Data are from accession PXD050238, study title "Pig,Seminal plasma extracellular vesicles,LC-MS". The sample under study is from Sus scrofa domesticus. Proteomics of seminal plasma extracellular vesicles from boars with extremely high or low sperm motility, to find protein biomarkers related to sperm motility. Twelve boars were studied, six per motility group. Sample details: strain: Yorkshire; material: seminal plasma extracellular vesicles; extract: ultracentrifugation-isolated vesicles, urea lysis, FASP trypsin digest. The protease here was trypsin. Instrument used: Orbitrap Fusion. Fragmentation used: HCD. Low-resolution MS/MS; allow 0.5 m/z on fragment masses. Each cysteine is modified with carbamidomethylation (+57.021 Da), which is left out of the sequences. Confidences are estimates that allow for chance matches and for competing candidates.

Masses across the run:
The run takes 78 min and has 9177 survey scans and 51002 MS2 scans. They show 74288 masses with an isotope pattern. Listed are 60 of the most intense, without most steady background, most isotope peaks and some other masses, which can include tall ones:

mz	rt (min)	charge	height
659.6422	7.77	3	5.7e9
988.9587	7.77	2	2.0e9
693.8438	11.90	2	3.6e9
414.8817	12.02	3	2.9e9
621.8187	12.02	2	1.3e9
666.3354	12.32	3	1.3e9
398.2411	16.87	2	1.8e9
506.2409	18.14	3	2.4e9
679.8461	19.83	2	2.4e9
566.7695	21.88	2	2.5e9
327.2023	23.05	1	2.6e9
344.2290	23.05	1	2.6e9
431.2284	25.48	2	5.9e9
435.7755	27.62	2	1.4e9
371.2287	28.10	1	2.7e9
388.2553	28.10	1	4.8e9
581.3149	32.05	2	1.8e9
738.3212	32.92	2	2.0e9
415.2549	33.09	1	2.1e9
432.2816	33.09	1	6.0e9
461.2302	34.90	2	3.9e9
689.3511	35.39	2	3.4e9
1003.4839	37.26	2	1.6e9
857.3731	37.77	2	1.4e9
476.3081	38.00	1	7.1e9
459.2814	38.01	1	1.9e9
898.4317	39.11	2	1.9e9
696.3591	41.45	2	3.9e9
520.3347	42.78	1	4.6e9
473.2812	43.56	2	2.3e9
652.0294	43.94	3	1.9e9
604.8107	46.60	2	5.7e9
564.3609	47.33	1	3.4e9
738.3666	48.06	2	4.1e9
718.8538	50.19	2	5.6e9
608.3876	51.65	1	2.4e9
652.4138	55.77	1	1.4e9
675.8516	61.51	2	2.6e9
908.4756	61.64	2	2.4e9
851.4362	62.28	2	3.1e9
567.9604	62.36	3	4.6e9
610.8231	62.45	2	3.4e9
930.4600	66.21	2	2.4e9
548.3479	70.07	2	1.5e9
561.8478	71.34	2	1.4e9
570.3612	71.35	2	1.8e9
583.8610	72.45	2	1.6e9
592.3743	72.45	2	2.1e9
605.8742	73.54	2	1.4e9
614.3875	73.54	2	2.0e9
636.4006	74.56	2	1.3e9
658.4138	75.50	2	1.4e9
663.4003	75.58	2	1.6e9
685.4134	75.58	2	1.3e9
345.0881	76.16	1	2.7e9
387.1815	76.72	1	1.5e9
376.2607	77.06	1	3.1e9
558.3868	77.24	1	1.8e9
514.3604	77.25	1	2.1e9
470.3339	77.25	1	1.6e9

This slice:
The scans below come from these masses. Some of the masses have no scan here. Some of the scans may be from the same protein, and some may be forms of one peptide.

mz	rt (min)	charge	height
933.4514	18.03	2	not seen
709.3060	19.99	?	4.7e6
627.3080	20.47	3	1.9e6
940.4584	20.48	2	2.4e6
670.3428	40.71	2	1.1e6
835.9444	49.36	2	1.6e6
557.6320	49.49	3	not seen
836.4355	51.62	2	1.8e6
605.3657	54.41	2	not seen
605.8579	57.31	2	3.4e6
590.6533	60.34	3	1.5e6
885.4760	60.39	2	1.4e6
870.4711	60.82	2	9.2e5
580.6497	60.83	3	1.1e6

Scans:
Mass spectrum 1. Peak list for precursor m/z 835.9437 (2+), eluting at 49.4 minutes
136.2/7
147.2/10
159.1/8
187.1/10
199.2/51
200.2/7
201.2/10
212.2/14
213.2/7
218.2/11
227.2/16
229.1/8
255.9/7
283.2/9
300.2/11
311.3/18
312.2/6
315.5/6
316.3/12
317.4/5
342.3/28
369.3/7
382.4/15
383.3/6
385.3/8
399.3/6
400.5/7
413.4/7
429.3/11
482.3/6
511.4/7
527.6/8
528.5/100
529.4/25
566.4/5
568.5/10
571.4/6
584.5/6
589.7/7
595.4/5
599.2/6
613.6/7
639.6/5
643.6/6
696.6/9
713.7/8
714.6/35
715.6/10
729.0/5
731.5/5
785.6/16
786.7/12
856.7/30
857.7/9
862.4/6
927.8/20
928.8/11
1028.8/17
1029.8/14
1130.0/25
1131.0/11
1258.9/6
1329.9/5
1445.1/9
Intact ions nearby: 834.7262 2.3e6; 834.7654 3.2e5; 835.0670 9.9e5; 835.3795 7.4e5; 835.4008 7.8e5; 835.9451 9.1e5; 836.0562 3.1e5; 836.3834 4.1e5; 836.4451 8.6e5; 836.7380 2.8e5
Candidate peptides: {"LIDAETTAAAWPNVAK": "very strong"}
Identified fragments:
136.2/7 "none"
147.2/10 "y1"
159.1/8 "Imm-W"
187.1/10 "none"
199.2/51 "a2"
200.2/7 "none"
201.2/10 "y2-NH3"
212.2/14 "none"
213.2/7 "none"
218.2/11 "y2"
227.2/16 "b2"
229.1/8 "none"
255.9/7 "none"
283.2/9 "none"
300.2/11 "y3-NH3"
311.3/18 "none"
312.2/6 "none"
315.5/6 "none"
316.3/12 "none"
317.4/5 "none"
342.3/28 "b3"
369.3/7 "none"
382.4/15 "none"
383.3/6 "none"
385.3/8 "a4"
399.3/6 "none"
400.5/7 "none"
413.4/7 "none"
429.3/11 "none"
482.3/6 "none"
511.4/7 "y5-NH3"
527.6/8 "none"
528.5/100 "y5"
529.4/25 "y5 isotope"
566.4/5 "none"
568.5/10 "none"
571.4/6 "none"
584.5/6 "none"
589.7/7 "none"
595.4/5 "none"
599.2/6 "none"
613.6/7 "none"
639.6/5 "none"
643.6/6 "b6"
696.6/9 "y6-H2O"
713.7/8 "none"
714.6/35 "y6"
715.6/10 "y6 isotope"
729.0/5 "none"
731.5/5 "none"
785.6/16 "y7"
786.7/12 "none"
856.7/30 "y8"
857.7/9 "y8 isotope"
862.4/6 "none"
927.8/20 "y9"
928.8/11 "y9 isotope"
1028.8/17 "y10"
1029.8/14 "y10 isotope"
1130.0/25 "y11"
1131.0/11 "y11 isotope"
1258.9/6 "y12"
1329.9/5 "y13"
1445.1/9 "none"

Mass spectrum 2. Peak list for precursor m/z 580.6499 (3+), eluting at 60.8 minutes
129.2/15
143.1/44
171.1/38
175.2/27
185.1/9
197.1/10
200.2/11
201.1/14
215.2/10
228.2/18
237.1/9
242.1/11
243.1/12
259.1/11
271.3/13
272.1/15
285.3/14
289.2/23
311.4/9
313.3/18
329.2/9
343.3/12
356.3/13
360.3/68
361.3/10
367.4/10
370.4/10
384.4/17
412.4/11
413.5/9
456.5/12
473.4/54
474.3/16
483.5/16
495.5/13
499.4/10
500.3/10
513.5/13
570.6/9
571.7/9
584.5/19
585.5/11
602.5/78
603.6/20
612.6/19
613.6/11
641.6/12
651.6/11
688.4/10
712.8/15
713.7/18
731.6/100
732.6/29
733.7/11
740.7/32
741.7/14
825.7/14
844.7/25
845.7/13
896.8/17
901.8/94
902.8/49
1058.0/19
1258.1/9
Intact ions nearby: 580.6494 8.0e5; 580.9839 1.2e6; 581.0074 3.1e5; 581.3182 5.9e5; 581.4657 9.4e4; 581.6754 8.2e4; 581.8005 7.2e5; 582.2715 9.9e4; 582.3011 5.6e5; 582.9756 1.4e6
Candidate peptides: {"VAGALAEAGVGLEEIANR": "very strong"}
Identified fragments:
129.2/15 "none"
143.1/44 "a2"
171.1/38 "b2"
175.2/27 "y1"
185.1/9 "none"
197.1/10 "none"
200.2/11 "none"
201.1/14 "none"
215.2/10 "none"
228.2/18 "b3"
237.1/9 "none"
242.1/11 "none"
243.1/12 "none"
259.1/11 "none"
271.3/13 "y2-H2O or a4"
272.1/15 "none"
285.3/14 "none"
289.2/23 "y2"
311.4/9 "none"
313.3/18 "none"
329.2/9 "none"
343.3/12 "y3-NH3"
356.3/13 "none"
360.3/68 "y3"
361.3/10 "y3 isotope"
367.4/10 "none"
370.4/10 "none"
384.4/17 "a5"
412.4/11 "b5"
413.5/9 "none"
456.5/12 "y4-NH3"
473.4/54 "y4"
474.3/16 "y4 isotope"
483.5/16 "b6"
495.5/13 "none"
499.4/10 "none"
500.3/10 "none"
513.5/13 "none"
570.6/9 "none"
571.7/9 "none"
584.5/19 "y5-H2O or a7"
585.5/11 "none"
602.5/78 "y5"
603.6/20 "y5 isotope"
612.6/19 "b7"
613.6/11 "none"
641.6/12 "none"
651.6/11 "none"
688.4/10 "none"
712.8/15 "none"
713.7/18 "none"
731.6/100 "y6"
732.6/29 "y6 isotope"
733.7/11 "none"
740.7/32 "b9"
741.7/14 "b9 isotope"
825.7/14 "none"
844.7/25 "y7"
845.7/13 "y7 isotope"
896.8/17 "b11"
901.8/94 "y8"
902.8/49 "y8 isotope"
1058.0/19 "none"
1258.1/9 "none"

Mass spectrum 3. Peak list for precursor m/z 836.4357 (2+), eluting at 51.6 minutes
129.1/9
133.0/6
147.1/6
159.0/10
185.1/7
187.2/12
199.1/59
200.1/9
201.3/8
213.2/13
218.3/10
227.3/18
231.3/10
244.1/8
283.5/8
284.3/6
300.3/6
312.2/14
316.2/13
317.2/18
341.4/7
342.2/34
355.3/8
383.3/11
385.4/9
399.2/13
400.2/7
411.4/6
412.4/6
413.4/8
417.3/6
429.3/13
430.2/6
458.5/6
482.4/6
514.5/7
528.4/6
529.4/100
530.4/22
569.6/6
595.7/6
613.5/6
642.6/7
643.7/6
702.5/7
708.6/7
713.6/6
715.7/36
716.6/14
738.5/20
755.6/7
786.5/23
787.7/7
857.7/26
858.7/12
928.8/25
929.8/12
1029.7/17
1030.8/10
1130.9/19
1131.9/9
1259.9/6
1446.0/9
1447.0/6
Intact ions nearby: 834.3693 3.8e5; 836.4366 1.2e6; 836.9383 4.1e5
Compared with scan 1, the neutral mass is about 0.98 Da heavier. Recurring here: that scan's b2, b3, y1 and y2.
Candidate peptides: {"LIDAETTAAAWPN(+0.98)VAK": "very strong"}
Identified fragments:
129.1/9 "y1-H2O"
133.0/6 "none"
147.1/6 "y1"
159.0/10 "Imm-W"
185.1/7 "none"
187.2/12 "none"
199.1/59 "a2"
200.1/9 "none"
201.3/8 "none"
213.2/13 "none"
218.3/10 "y2"
227.3/18 "b2"
231.3/10 "none"
244.1/8 "none"
283.5/8 "none"
284.3/6 "none"
300.3/6 "y3-NH3"
312.2/14 "none"
316.2/13 "none"
317.2/18 "y3"
341.4/7 "none"
342.2/34 "b3"
355.3/8 "none"
383.3/11 "none"
385.4/9 "a4"
399.2/13 "none"
400.2/7 "none"
411.4/6 "none"
412.4/6 "none"
413.4/8 "b4"
417.3/6 "none"
429.3/13 "y8^2"
430.2/6 "none"
458.5/6 "none"
482.4/6 "none"
514.5/7 "a5"
528.4/6 "none"
529.4/100 "y5"
530.4/22 "y5 isotope"
569.6/6 "none"
595.7/6 "none"
613.5/6 "none"
642.6/7 "none"
643.7/6 "none"
702.5/7 "none"
708.6/7 "none"
713.6/6 "none"
715.7/36 "y6"
716.6/14 "none"
738.5/20 "none"
755.6/7 "none"
786.5/23 "y7"
787.7/7 "y7 isotope"
857.7/26 "y8"
858.7/12 "y8 isotope"
928.8/25 "y9"
929.8/12 "y9 isotope"
1029.7/17 "y10"
1030.8/10 "y10 isotope"
1130.9/19 "y11"
1131.9/9 "y11 isotope"
1259.9/6 "y12"
1446.0/9 "y14"
1447.0/6 "y14 isotope"

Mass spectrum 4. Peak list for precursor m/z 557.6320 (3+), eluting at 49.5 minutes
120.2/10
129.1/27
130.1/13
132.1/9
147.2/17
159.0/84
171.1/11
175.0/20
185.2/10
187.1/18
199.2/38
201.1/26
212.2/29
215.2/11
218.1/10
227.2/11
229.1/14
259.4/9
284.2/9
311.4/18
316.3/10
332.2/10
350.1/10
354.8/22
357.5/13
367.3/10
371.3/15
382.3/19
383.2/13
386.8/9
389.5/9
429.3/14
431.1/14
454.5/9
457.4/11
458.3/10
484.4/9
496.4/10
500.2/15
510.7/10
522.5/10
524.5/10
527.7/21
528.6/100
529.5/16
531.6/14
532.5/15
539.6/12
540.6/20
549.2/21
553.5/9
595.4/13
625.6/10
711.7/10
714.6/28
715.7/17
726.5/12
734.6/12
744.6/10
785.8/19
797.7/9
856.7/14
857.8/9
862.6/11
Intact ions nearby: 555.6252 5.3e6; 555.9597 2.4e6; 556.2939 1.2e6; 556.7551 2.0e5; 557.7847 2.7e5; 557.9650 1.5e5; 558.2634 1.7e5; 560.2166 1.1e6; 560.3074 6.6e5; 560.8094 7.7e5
Same neutral mass as scan 1, at another charge and at about the same time. Recurring here: scan 1's y5, y6, y7 and y8.
Candidate peptides: {"LIDAETTAAAWPNVAK": "very strong"}
Identified fragments:
120.2/10 "none"
129.1/27 "none"
130.1/13 "none"
132.1/9 "none"
147.2/17 "none"
159.0/84 "none"
171.1/11 "none"
175.0/20 "none"
185.2/10 "none"
187.1/18 "none"
199.2/38 "a2"
201.1/26 "none"
212.2/29 "none"
215.2/11 "none"
218.1/10 "none"
227.2/11 "none"
229.1/14 "none"
259.4/9 "none"
284.2/9 "none"
311.4/18 "none"
316.3/10 "none"
332.2/10 "none"
350.1/10 "none"
354.8/22 "none"
357.5/13 "none"
367.3/10 "none"
371.3/15 "none"
382.3/19 "none"
383.2/13 "none"
386.8/9 "none"
389.5/9 "none"
429.3/14 "none"
431.1/14 "none"
454.5/9 "none"
457.4/11 "none"
458.3/10 "none"
484.4/9 "none"
496.4/10 "none"
500.2/15 "none"
510.7/10 "none"
522.5/10 "none"
524.5/10 "b5-H2O"
527.7/21 "none"
528.6/100 "y5"
529.5/16 "y5 isotope"
531.6/14 "none"
532.5/15 "none"
539.6/12 "none"
540.6/20 "none"
549.2/21 "none"
553.5/9 "none"
595.4/13 "none"
625.6/10 "none"
711.7/10 "none"
714.6/28 "y6"
715.7/17 "none"
726.5/12 "b7-H2O"
734.6/12 "none"
744.6/10 "b7"
785.8/19 "y7"
797.7/9 "none"
856.7/14 "y8"
857.8/9 "y8 isotope"
862.6/11 "none"

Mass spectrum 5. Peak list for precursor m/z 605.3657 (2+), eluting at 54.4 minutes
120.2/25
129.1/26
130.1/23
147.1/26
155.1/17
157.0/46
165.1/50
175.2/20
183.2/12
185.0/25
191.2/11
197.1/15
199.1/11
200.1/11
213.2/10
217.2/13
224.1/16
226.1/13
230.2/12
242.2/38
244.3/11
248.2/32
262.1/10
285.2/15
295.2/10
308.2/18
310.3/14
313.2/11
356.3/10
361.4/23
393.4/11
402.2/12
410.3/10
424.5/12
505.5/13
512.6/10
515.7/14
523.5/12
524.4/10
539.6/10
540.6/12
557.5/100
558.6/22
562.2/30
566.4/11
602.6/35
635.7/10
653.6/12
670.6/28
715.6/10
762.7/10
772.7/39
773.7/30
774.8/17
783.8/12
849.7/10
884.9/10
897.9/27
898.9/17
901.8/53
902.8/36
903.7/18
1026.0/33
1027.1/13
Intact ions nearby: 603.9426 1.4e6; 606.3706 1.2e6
Candidate peptides: {"SPGANLLPVLTK": "very strong"}
Identified fragments:
120.2/25 "none"
129.1/26 "none"
130.1/23 "none"
147.1/26 "y1"
155.1/17 "none"
157.0/46 "a2"
165.1/50 "none"
175.2/20 "none"
183.2/12 "none"
185.0/25 "b2"
191.2/11 "none"
197.1/15 "none"
199.1/11 "none"
200.1/11 "none"
213.2/10 "none"
217.2/13 "none"
224.1/16 "b3-H2O"
226.1/13 "none"
230.2/12 "none"
242.2/38 "b3"
244.3/11 "none"
248.2/32 "y2"
262.1/10 "none"
285.2/15 "a4"
295.2/10 "b4-H2O"
308.2/18 "none"
310.3/14 "none"
313.2/11 "b4"
356.3/10 "none"
361.4/23 "y3"
393.4/11 "none"
402.2/12 "none"
410.3/10 "b5-NH3"
424.5/12 "none"
505.5/13 "none"
512.6/10 "none"
515.7/14 "none"
523.5/12 "none"
524.4/10 "none"
539.6/10 "none"
540.6/12 "b6 or y5-NH3"
557.5/100 "y5"
558.6/22 "y5 isotope"
562.2/30 "y11^2"
566.4/11 "none"
602.6/35 "none"
635.7/10 "none"
653.6/12 "b7 or y6-NH3"
670.6/28 "y6"
715.6/10 "none"
762.7/10 "none"
772.7/39 "none"
773.7/30 "none"
774.8/17 "none"
783.8/12 "y7"
849.7/10 "b9"
884.9/10 "none"
897.9/27 "none"
898.9/17 "none"
901.8/53 "none"
902.8/36 "none"
903.7/18 "none"
1026.0/33 "y10"
1027.1/13 "y10 isotope"

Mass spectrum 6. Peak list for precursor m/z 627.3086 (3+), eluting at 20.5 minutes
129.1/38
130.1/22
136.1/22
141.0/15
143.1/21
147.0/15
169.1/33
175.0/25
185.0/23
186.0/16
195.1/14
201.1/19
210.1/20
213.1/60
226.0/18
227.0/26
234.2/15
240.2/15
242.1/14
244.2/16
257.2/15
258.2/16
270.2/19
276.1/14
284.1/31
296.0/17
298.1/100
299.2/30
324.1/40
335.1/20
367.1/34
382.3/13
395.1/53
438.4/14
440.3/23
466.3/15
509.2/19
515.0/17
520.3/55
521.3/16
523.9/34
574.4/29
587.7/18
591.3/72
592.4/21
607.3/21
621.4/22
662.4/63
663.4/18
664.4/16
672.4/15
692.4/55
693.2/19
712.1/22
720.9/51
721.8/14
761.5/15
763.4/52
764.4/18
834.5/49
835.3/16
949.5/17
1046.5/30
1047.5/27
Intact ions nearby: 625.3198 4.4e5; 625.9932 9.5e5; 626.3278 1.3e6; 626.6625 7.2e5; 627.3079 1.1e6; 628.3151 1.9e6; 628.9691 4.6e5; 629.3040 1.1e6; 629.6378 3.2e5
Candidate peptides: {"AAPAEPPEAPDATAAGGATSK": "very strong"}
Identified fragments:
129.1/38 "y1-H2O"
130.1/22 "none"
136.1/22 "none"
141.0/15 "none"
143.1/21 "b2"
147.0/15 "y1"
169.1/33 "none"
175.0/25 "none"
185.0/23 "none"
186.0/16 "none"
195.1/14 "none"
201.1/19 "none"
210.1/20 "none"
213.1/60 "none"
226.0/18 "none"
227.0/26 "none"
234.2/15 "y2"
240.2/15 "b3"
242.1/14 "none"
244.2/16 "none"
257.2/15 "none"
258.2/16 "none"
270.2/19 "none"
276.1/14 "none"
284.1/31 "none"
296.0/17 "none"
298.1/100 "none"
299.2/30 "none"
324.1/40 "none"
335.1/20 "y3"
367.1/34 "none"
382.3/13 "y9^2 or b8^2"
395.1/53 "none"
438.4/14 "none"
440.3/23 "b5"
466.3/15 "b10^2 or y11-H2O^2"
509.2/19 "none"
515.0/17 "b11-H2O^2 or y12-H2O^2"
520.3/55 "y6"
521.3/16 "y6 isotope"
523.9/34 "y12^2 or b11^2"
574.4/29 "none"
587.7/18 "none"
591.3/72 "y7"
592.4/21 "y7 isotope"
607.3/21 "none"
621.4/22 "prec-H2O^3"
662.4/63 "y8"
663.4/18 "y8 isotope"
664.4/16 "none"
672.4/15 "y15^2"
692.4/55 "none"
693.2/19 "none"
712.1/22 "none"
720.9/51 "y16^2"
721.8/14 "none"
761.5/15 "none"
763.4/52 "y9 or b8"
764.4/18 "none"
834.5/49 "y10"
835.3/16 "y10 isotope"
949.5/17 "y11"
1046.5/30 "y12 or b11"
1047.5/27 "none"

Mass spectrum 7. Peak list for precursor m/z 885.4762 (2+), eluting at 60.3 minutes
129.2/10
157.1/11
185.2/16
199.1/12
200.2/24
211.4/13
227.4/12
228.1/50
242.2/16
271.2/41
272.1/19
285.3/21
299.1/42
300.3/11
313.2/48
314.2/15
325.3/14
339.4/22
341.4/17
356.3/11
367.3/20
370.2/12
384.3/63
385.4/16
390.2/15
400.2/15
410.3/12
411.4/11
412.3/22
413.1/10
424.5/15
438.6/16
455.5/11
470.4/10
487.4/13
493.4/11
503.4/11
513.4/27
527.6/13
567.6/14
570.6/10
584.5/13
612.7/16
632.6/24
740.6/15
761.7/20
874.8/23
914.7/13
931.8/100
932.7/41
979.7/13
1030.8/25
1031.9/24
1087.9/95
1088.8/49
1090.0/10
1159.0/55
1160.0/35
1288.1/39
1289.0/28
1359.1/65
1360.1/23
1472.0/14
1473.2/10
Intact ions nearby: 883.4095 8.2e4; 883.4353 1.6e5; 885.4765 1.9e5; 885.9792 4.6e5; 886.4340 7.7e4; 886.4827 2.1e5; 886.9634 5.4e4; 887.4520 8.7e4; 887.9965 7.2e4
Candidate peptides: {"VAGALAEAGVGLEEITNR": "very strong"}
Identified fragments:
129.2/10 "none"
157.1/11 "none"
185.2/16 "none"
199.1/12 "none"
200.2/24 "none"
211.4/13 "none"
227.4/12 "none"
228.1/50 "b3"
242.2/16 "none"
271.2/41 "none"
272.1/19 "none"
285.3/21 "none"
299.1/42 "none"
300.3/11 "none"
313.2/48 "none"
314.2/15 "none"
325.3/14 "none"
339.4/22 "none"
341.4/17 "none"
356.3/11 "none"
367.3/20 "none"
370.2/12 "none"
384.3/63 "none"
385.4/16 "none"
390.2/15 "y3"
400.2/15 "none"
410.3/12 "none"
411.4/11 "none"
412.3/22 "b5"
413.1/10 "none"
424.5/15 "none"
438.6/16 "none"
455.5/11 "a6"
470.4/10 "none"
487.4/13 "none"
493.4/11 "none"
503.4/11 "y4"
513.4/27 "none"
527.6/13 "none"
567.6/14 "none"
570.6/10 "none"
584.5/13 "a7"
612.7/16 "b7"
632.6/24 "y5"
740.6/15 "b9"
761.7/20 "y6"
874.8/23 "y7"
914.7/13 "y8-NH3"
931.8/100 "y8"
932.7/41 "y8 isotope"
979.7/13 "none"
1030.8/25 "y9"
1031.9/24 "none"
1087.9/95 "y10"
1088.8/49 "y10 isotope"
1090.0/10 "none"
1159.0/55 "y11"
1160.0/35 "y11 isotope"
1288.1/39 "y12"
1289.0/28 "y12 isotope"
1359.1/65 "y13"
1360.1/23 "y13 isotope"
1472.0/14 "y14"
1473.2/10 "none"

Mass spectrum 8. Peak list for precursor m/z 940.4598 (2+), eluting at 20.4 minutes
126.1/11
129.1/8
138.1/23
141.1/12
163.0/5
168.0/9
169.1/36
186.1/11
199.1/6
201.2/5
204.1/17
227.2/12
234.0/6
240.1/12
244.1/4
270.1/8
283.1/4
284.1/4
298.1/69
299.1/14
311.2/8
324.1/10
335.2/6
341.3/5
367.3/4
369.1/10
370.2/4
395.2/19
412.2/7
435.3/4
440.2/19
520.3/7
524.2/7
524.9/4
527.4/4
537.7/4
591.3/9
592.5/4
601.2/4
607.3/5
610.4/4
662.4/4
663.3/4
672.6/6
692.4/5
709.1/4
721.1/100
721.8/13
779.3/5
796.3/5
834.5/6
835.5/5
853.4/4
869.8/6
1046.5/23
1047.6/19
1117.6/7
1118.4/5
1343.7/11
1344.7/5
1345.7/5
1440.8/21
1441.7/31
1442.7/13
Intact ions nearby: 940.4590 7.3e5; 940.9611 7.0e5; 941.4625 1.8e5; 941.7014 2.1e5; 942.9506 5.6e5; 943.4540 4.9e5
The same neutral mass as scan 6, in a different charge state and at about the same time. Shared peaks include scan 6's b5, y2, y3, y6, y7, y8, y15^2 and y16^2.
Candidate peptides: {"AAPAEPPEAPDATAAGGATSK": "very strong"}
Identified fragments:
126.1/11 "b2-NH3"
129.1/8 "y1-H2O"
138.1/23 "none"
141.1/12 "none"
163.0/5 "none"
168.0/9 "none"
169.1/36 "none"
186.1/11 "none"
199.1/6 "none"
201.2/5 "none"
204.1/17 "none"
227.2/12 "none"
234.0/6 "y2"
240.1/12 "b3"
244.1/4 "none"
270.1/8 "none"
283.1/4 "a4"
284.1/4 "none"
298.1/69 "none"
299.1/14 "none"
311.2/8 "b4"
324.1/10 "none"
335.2/6 "y3"
341.3/5 "none"
367.3/4 "none"
369.1/10 "none"
370.2/4 "none"
395.2/19 "none"
412.2/7 "a5"
435.3/4 "none"
440.2/19 "b5"
520.3/7 "y6"
524.2/7 "none"
524.9/4 "none"
527.4/4 "none"
537.7/4 "none"
591.3/9 "y7"
592.5/4 "y7 isotope"
601.2/4 "none"
607.3/5 "none"
610.4/4 "none"
662.4/4 "y8"
663.3/4 "none"
672.6/6 "y15^2"
692.4/5 "none"
709.1/4 "none"
721.1/100 "y16^2"
721.8/13 "none"
779.3/5 "none"
796.3/5 "none"
834.5/6 "none"
835.5/5 "none"
853.4/4 "none"
869.8/6 "none"
1046.5/23 "y12 or b11"
1047.6/19 "none"
1117.6/7 "none"
1118.4/5 "none"
1343.7/11 "y15"
1344.7/5 "y15 isotope"
1345.7/5 "none"
1440.8/21 "y16"
1441.7/31 "none"
1442.7/13 "none"

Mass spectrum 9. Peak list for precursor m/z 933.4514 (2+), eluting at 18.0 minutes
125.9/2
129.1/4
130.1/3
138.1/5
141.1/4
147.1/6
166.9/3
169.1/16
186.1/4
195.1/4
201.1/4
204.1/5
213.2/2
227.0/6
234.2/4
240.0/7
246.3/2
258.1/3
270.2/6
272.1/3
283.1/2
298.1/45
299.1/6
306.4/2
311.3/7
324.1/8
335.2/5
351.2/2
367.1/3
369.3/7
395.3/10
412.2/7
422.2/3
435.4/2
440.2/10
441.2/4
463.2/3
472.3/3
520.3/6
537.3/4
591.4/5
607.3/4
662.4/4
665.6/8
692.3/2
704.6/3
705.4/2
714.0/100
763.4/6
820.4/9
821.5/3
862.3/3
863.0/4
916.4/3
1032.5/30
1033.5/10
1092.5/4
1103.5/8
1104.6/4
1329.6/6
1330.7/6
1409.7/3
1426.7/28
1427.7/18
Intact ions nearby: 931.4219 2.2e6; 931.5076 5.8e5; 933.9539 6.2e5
Candidate peptides: {"AAPAEPPEAPDGTAAGGATSK": "very strong"}
Identified fragments:
125.9/2 "none"
129.1/4 "y1-H2O"
130.1/3 "none"
138.1/5 "none"
141.1/4 "none"
147.1/6 "y1"
166.9/3 "none"
169.1/16 "none"
186.1/4 "none"
195.1/4 "none"
201.1/4 "none"
204.1/5 "none"
213.2/2 "none"
227.0/6 "none"
234.2/4 "y2"
240.0/7 "b3"
246.3/2 "none"
258.1/3 "none"
270.2/6 "none"
272.1/3 "none"
283.1/2 "a4"
298.1/45 "none"
299.1/6 "none"
306.4/2 "none"
311.3/7 "b4"
324.1/8 "none"
335.2/5 "y3"
351.2/2 "none"
367.1/3 "none"
369.3/7 "none"
395.3/10 "none"
412.2/7 "a5"
422.2/3 "b5-H2O"
435.4/2 "none"
440.2/10 "b5"
441.2/4 "b5 isotope"
463.2/3 "y5"
472.3/3 "none"
520.3/6 "y6"
537.3/4 "b6"
591.4/5 "y7"
607.3/4 "none"
662.4/4 "y8"
665.6/8 "none"
692.3/2 "none"
704.6/3 "none"
705.4/2 "none"
714.0/100 "y16^2"
763.4/6 "none"
820.4/9 "y10"
821.5/3 "y10 isotope"
862.3/3 "none"
863.0/4 "none"
916.4/3 "none"
1032.5/30 "y12"
1033.5/10 "y12 isotope"
1092.5/4 "none"
1103.5/8 "none"
1104.6/4 "none"
1329.6/6 "y15"
1330.7/6 "y15 isotope"
1409.7/3 "y16-NH3"
1426.7/28 "y16"
1427.7/18 "y16 isotope"

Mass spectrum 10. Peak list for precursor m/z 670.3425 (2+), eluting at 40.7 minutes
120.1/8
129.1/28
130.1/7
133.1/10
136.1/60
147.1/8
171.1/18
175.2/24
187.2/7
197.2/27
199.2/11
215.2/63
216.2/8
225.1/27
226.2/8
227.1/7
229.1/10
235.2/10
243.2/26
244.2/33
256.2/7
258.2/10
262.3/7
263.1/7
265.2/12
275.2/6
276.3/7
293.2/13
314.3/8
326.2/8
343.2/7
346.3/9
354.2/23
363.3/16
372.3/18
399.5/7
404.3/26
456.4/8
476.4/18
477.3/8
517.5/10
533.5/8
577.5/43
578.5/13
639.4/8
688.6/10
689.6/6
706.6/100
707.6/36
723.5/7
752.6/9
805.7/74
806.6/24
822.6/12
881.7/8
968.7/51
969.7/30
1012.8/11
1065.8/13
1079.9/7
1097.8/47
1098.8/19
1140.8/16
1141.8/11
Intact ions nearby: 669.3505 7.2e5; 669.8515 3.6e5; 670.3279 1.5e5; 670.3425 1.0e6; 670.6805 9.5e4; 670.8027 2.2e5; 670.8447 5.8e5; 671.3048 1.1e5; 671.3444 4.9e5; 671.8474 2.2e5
Candidate peptides: {"ELEYVETITSR": "very strong"}
Identified fragments:
120.1/8 "none"
129.1/28 "none"
130.1/7 "none"
133.1/10 "none"
136.1/60 "Imm-Y"
147.1/8 "none"
171.1/18 "none"
175.2/24 "y1"
187.2/7 "none"
197.2/27 "none"
199.2/11 "none"
215.2/63 "a2"
216.2/8 "none"
225.1/27 "b2-H2O"
226.2/8 "none"
227.1/7 "none"
229.1/10 "none"
235.2/10 "none"
243.2/26 "b2"
244.2/33 "none"
256.2/7 "none"
258.2/10 "none"
262.3/7 "y2"
263.1/7 "none"
265.2/12 "none"
275.2/6 "none"
276.3/7 "none"
293.2/13 "none"
314.3/8 "none"
326.2/8 "none"
343.2/7 "none"
346.3/9 "y3-NH3"
354.2/23 "none"
363.3/16 "y3"
372.3/18 "b3"
399.5/7 "none"
404.3/26 "none"
456.4/8 "none"
476.4/18 "y4"
477.3/8 "y4 isotope"
517.5/10 "b4-H2O"
533.5/8 "none"
577.5/43 "y5"
578.5/13 "y5 isotope"
639.4/8 "none"
688.6/10 "y6-H2O"
689.6/6 "none"
706.6/100 "y6"
707.6/36 "y6 isotope"
723.5/7 "none"
752.6/9 "none"
805.7/74 "y7"
806.6/24 "y7 isotope"
822.6/12 "none"
881.7/8 "none"
968.7/51 "y8"
969.7/30 "y8 isotope"
1012.8/11 "none"
1065.8/13 "none"
1079.9/7 "y9-H2O"
1097.8/47 "y9"
1098.8/19 "y9 isotope"
1140.8/16 "none"
1141.8/11 "none"

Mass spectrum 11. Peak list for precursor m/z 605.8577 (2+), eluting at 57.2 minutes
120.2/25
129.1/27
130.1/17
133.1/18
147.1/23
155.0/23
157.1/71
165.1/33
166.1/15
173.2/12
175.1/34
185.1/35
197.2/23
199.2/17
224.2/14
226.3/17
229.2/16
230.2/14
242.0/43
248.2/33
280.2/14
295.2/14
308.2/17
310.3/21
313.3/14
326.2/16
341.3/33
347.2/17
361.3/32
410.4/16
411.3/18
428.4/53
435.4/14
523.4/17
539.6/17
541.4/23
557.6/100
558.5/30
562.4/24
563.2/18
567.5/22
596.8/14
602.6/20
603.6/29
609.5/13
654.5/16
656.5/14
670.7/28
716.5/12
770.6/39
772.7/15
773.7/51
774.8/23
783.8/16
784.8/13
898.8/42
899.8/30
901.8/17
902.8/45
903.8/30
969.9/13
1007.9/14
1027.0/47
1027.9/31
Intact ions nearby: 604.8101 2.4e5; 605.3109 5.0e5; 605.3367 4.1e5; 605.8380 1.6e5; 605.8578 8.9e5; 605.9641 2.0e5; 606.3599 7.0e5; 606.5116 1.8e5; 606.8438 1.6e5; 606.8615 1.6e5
Relative to scan 5, the neutral mass is about 0.98 Da heavier. Recurring here: scan 5's b4, y1, y2, y3, y5, y6, y7 and y11^2.
Candidate peptides: {"SPGAN(+0.98)LLPVLTK": "very strong"}
Identified fragments:
120.2/25 "none"
129.1/27 "none"
130.1/17 "none"
133.1/18 "none"
147.1/23 "y1"
155.0/23 "none"
157.1/71 "a2"
165.1/33 "none"
166.1/15 "none"
173.2/12 "none"
175.1/34 "none"
185.1/35 "b2"
197.2/23 "none"
199.2/17 "none"
224.2/14 "b3-H2O"
226.3/17 "none"
229.2/16 "none"
230.2/14 "none"
242.0/43 "b3"
248.2/33 "y2"
280.2/14 "none"
295.2/14 "b4-H2O"
308.2/17 "none"
310.3/21 "none"
313.3/14 "b4"
326.2/16 "none"
341.3/33 "none"
347.2/17 "none"
361.3/32 "y3"
410.4/16 "b5-H2O"
411.3/18 "b5-NH3"
428.4/53 "b5"
435.4/14 "none"
523.4/17 "b6-H2O"
539.6/17 "y5-H2O"
541.4/23 "b6"
557.6/100 "y5"
558.5/30 "y5 isotope"
562.4/24 "y11^2"
563.2/18 "none"
567.5/22 "none"
596.8/14 "none"
602.6/20 "none"
603.6/29 "none"
609.5/13 "none"
654.5/16 "b7"
656.5/14 "none"
670.7/28 "y6"
716.5/12 "none"
770.6/39 "none"
772.7/15 "none"
773.7/51 "none"
774.8/23 "none"
783.8/16 "y7"
784.8/13 "none"
898.8/42 "y8"
899.8/30 "y8 isotope"
901.8/17 "none"
902.8/45 "none"
903.8/30 "none"
969.9/13 "y9"
1007.9/14 "none"
1027.0/47 "y10"
1027.9/31 "y10 isotope"

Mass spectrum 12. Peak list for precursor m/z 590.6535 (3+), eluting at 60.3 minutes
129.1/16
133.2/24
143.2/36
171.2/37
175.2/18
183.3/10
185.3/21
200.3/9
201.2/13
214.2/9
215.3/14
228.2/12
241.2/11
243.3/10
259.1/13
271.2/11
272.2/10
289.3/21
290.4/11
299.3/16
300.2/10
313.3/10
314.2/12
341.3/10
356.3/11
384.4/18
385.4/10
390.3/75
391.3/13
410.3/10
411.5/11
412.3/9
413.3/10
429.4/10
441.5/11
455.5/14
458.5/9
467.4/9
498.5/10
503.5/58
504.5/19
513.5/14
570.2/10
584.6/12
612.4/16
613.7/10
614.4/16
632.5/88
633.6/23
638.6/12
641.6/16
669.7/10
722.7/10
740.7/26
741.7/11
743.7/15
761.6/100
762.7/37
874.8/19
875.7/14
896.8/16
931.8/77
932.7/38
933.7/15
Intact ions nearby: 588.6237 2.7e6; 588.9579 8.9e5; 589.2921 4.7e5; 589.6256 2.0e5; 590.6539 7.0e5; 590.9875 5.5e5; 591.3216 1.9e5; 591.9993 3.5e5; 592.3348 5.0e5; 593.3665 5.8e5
The same neutral mass as scan 7, in a different charge state and at about the same time. Recurring here: that scan's b7, b9, y3, y4, y5, y6, y7 and y8.
Candidate peptides: {"VAGALAEAGVGLEEITNR": "very strong"}
Identified fragments:
129.1/16 "none"
133.2/24 "none"
143.2/36 "a2"
171.2/37 "b2"
175.2/18 "y1"
183.3/10 "none"
185.3/21 "none"
200.3/9 "a3"
201.2/13 "none"
214.2/9 "none"
215.3/14 "none"
228.2/12 "b3"
241.2/11 "none"
243.3/10 "none"
259.1/13 "none"
271.2/11 "none"
272.2/10 "none"
289.3/21 "y2"
290.4/11 "none"
299.3/16 "b4"
300.2/10 "none"
313.3/10 "none"
314.2/12 "none"
341.3/10 "none"
356.3/11 "none"
384.4/18 "none"
385.4/10 "none"
390.3/75 "y3"
391.3/13 "y3 isotope"
410.3/10 "none"
411.5/11 "none"
412.3/9 "none"
413.3/10 "none"
429.4/10 "none"
441.5/11 "none"
455.5/14 "none"
458.5/9 "none"
467.4/9 "none"
498.5/10 "none"
503.5/58 "y4"
504.5/19 "y4 isotope"
513.5/14 "none"
570.2/10 "b13^2"
584.6/12 "none"
612.4/16 "b7"
613.7/10 "none"
614.4/16 "y5-H2O"
632.5/88 "y5"
633.6/23 "y5 isotope"
638.6/12 "none"
641.6/16 "none"
669.7/10 "none"
722.7/10 "none"
740.7/26 "b9"
741.7/11 "none"
743.7/15 "none"
761.6/100 "y6"
762.7/37 "y6 isotope"
874.8/19 "y7"
875.7/14 "y7 isotope"
896.8/16 "b11"
931.8/77 "y8"
932.7/38 "y8 isotope"
933.7/15 "none"

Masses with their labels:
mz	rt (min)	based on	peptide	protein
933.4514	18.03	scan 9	AAPAEPPEAPDGTAAGGATSK	a variant or close relative of TKFC
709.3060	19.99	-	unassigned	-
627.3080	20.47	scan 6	AAPAEPPEAPDATAAGGATSK	TKFC
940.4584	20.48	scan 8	AAPAEPPEAPDATAAGGATSK	TKFC
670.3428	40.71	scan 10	ELEYVETITSR	BAIAP2L1
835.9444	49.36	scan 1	LIDAETTAAAWPNVAK	TKFC
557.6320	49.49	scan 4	LIDAETTAAAWPNVAK	TKFC
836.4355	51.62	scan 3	LIDAETTAAAWPN(+0.98)VAK	TKFC
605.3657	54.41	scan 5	SPGANLLPVLTK	TKFC
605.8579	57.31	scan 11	SPGAN(+0.98)LLPVLTK	TKFC
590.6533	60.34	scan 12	VAGALAEAGVGLEEITNR	TKFC
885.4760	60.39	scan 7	VAGALAEAGVGLEEITNR	TKFC
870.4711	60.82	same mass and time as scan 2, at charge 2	VAGALAEAGVGLEEIANR	a variant or close relative of TKFC
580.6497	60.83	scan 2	VAGALAEAGVGLEEIANR	a variant or close relative of TKFC

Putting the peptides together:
- Scans 1, 2, 3, 4, 5, 6, 7, 8, 9, 11 and 12: 6 peptides of Triokinase/FMN cyclase (TKFC, F1RKQ4) or of its close relatives.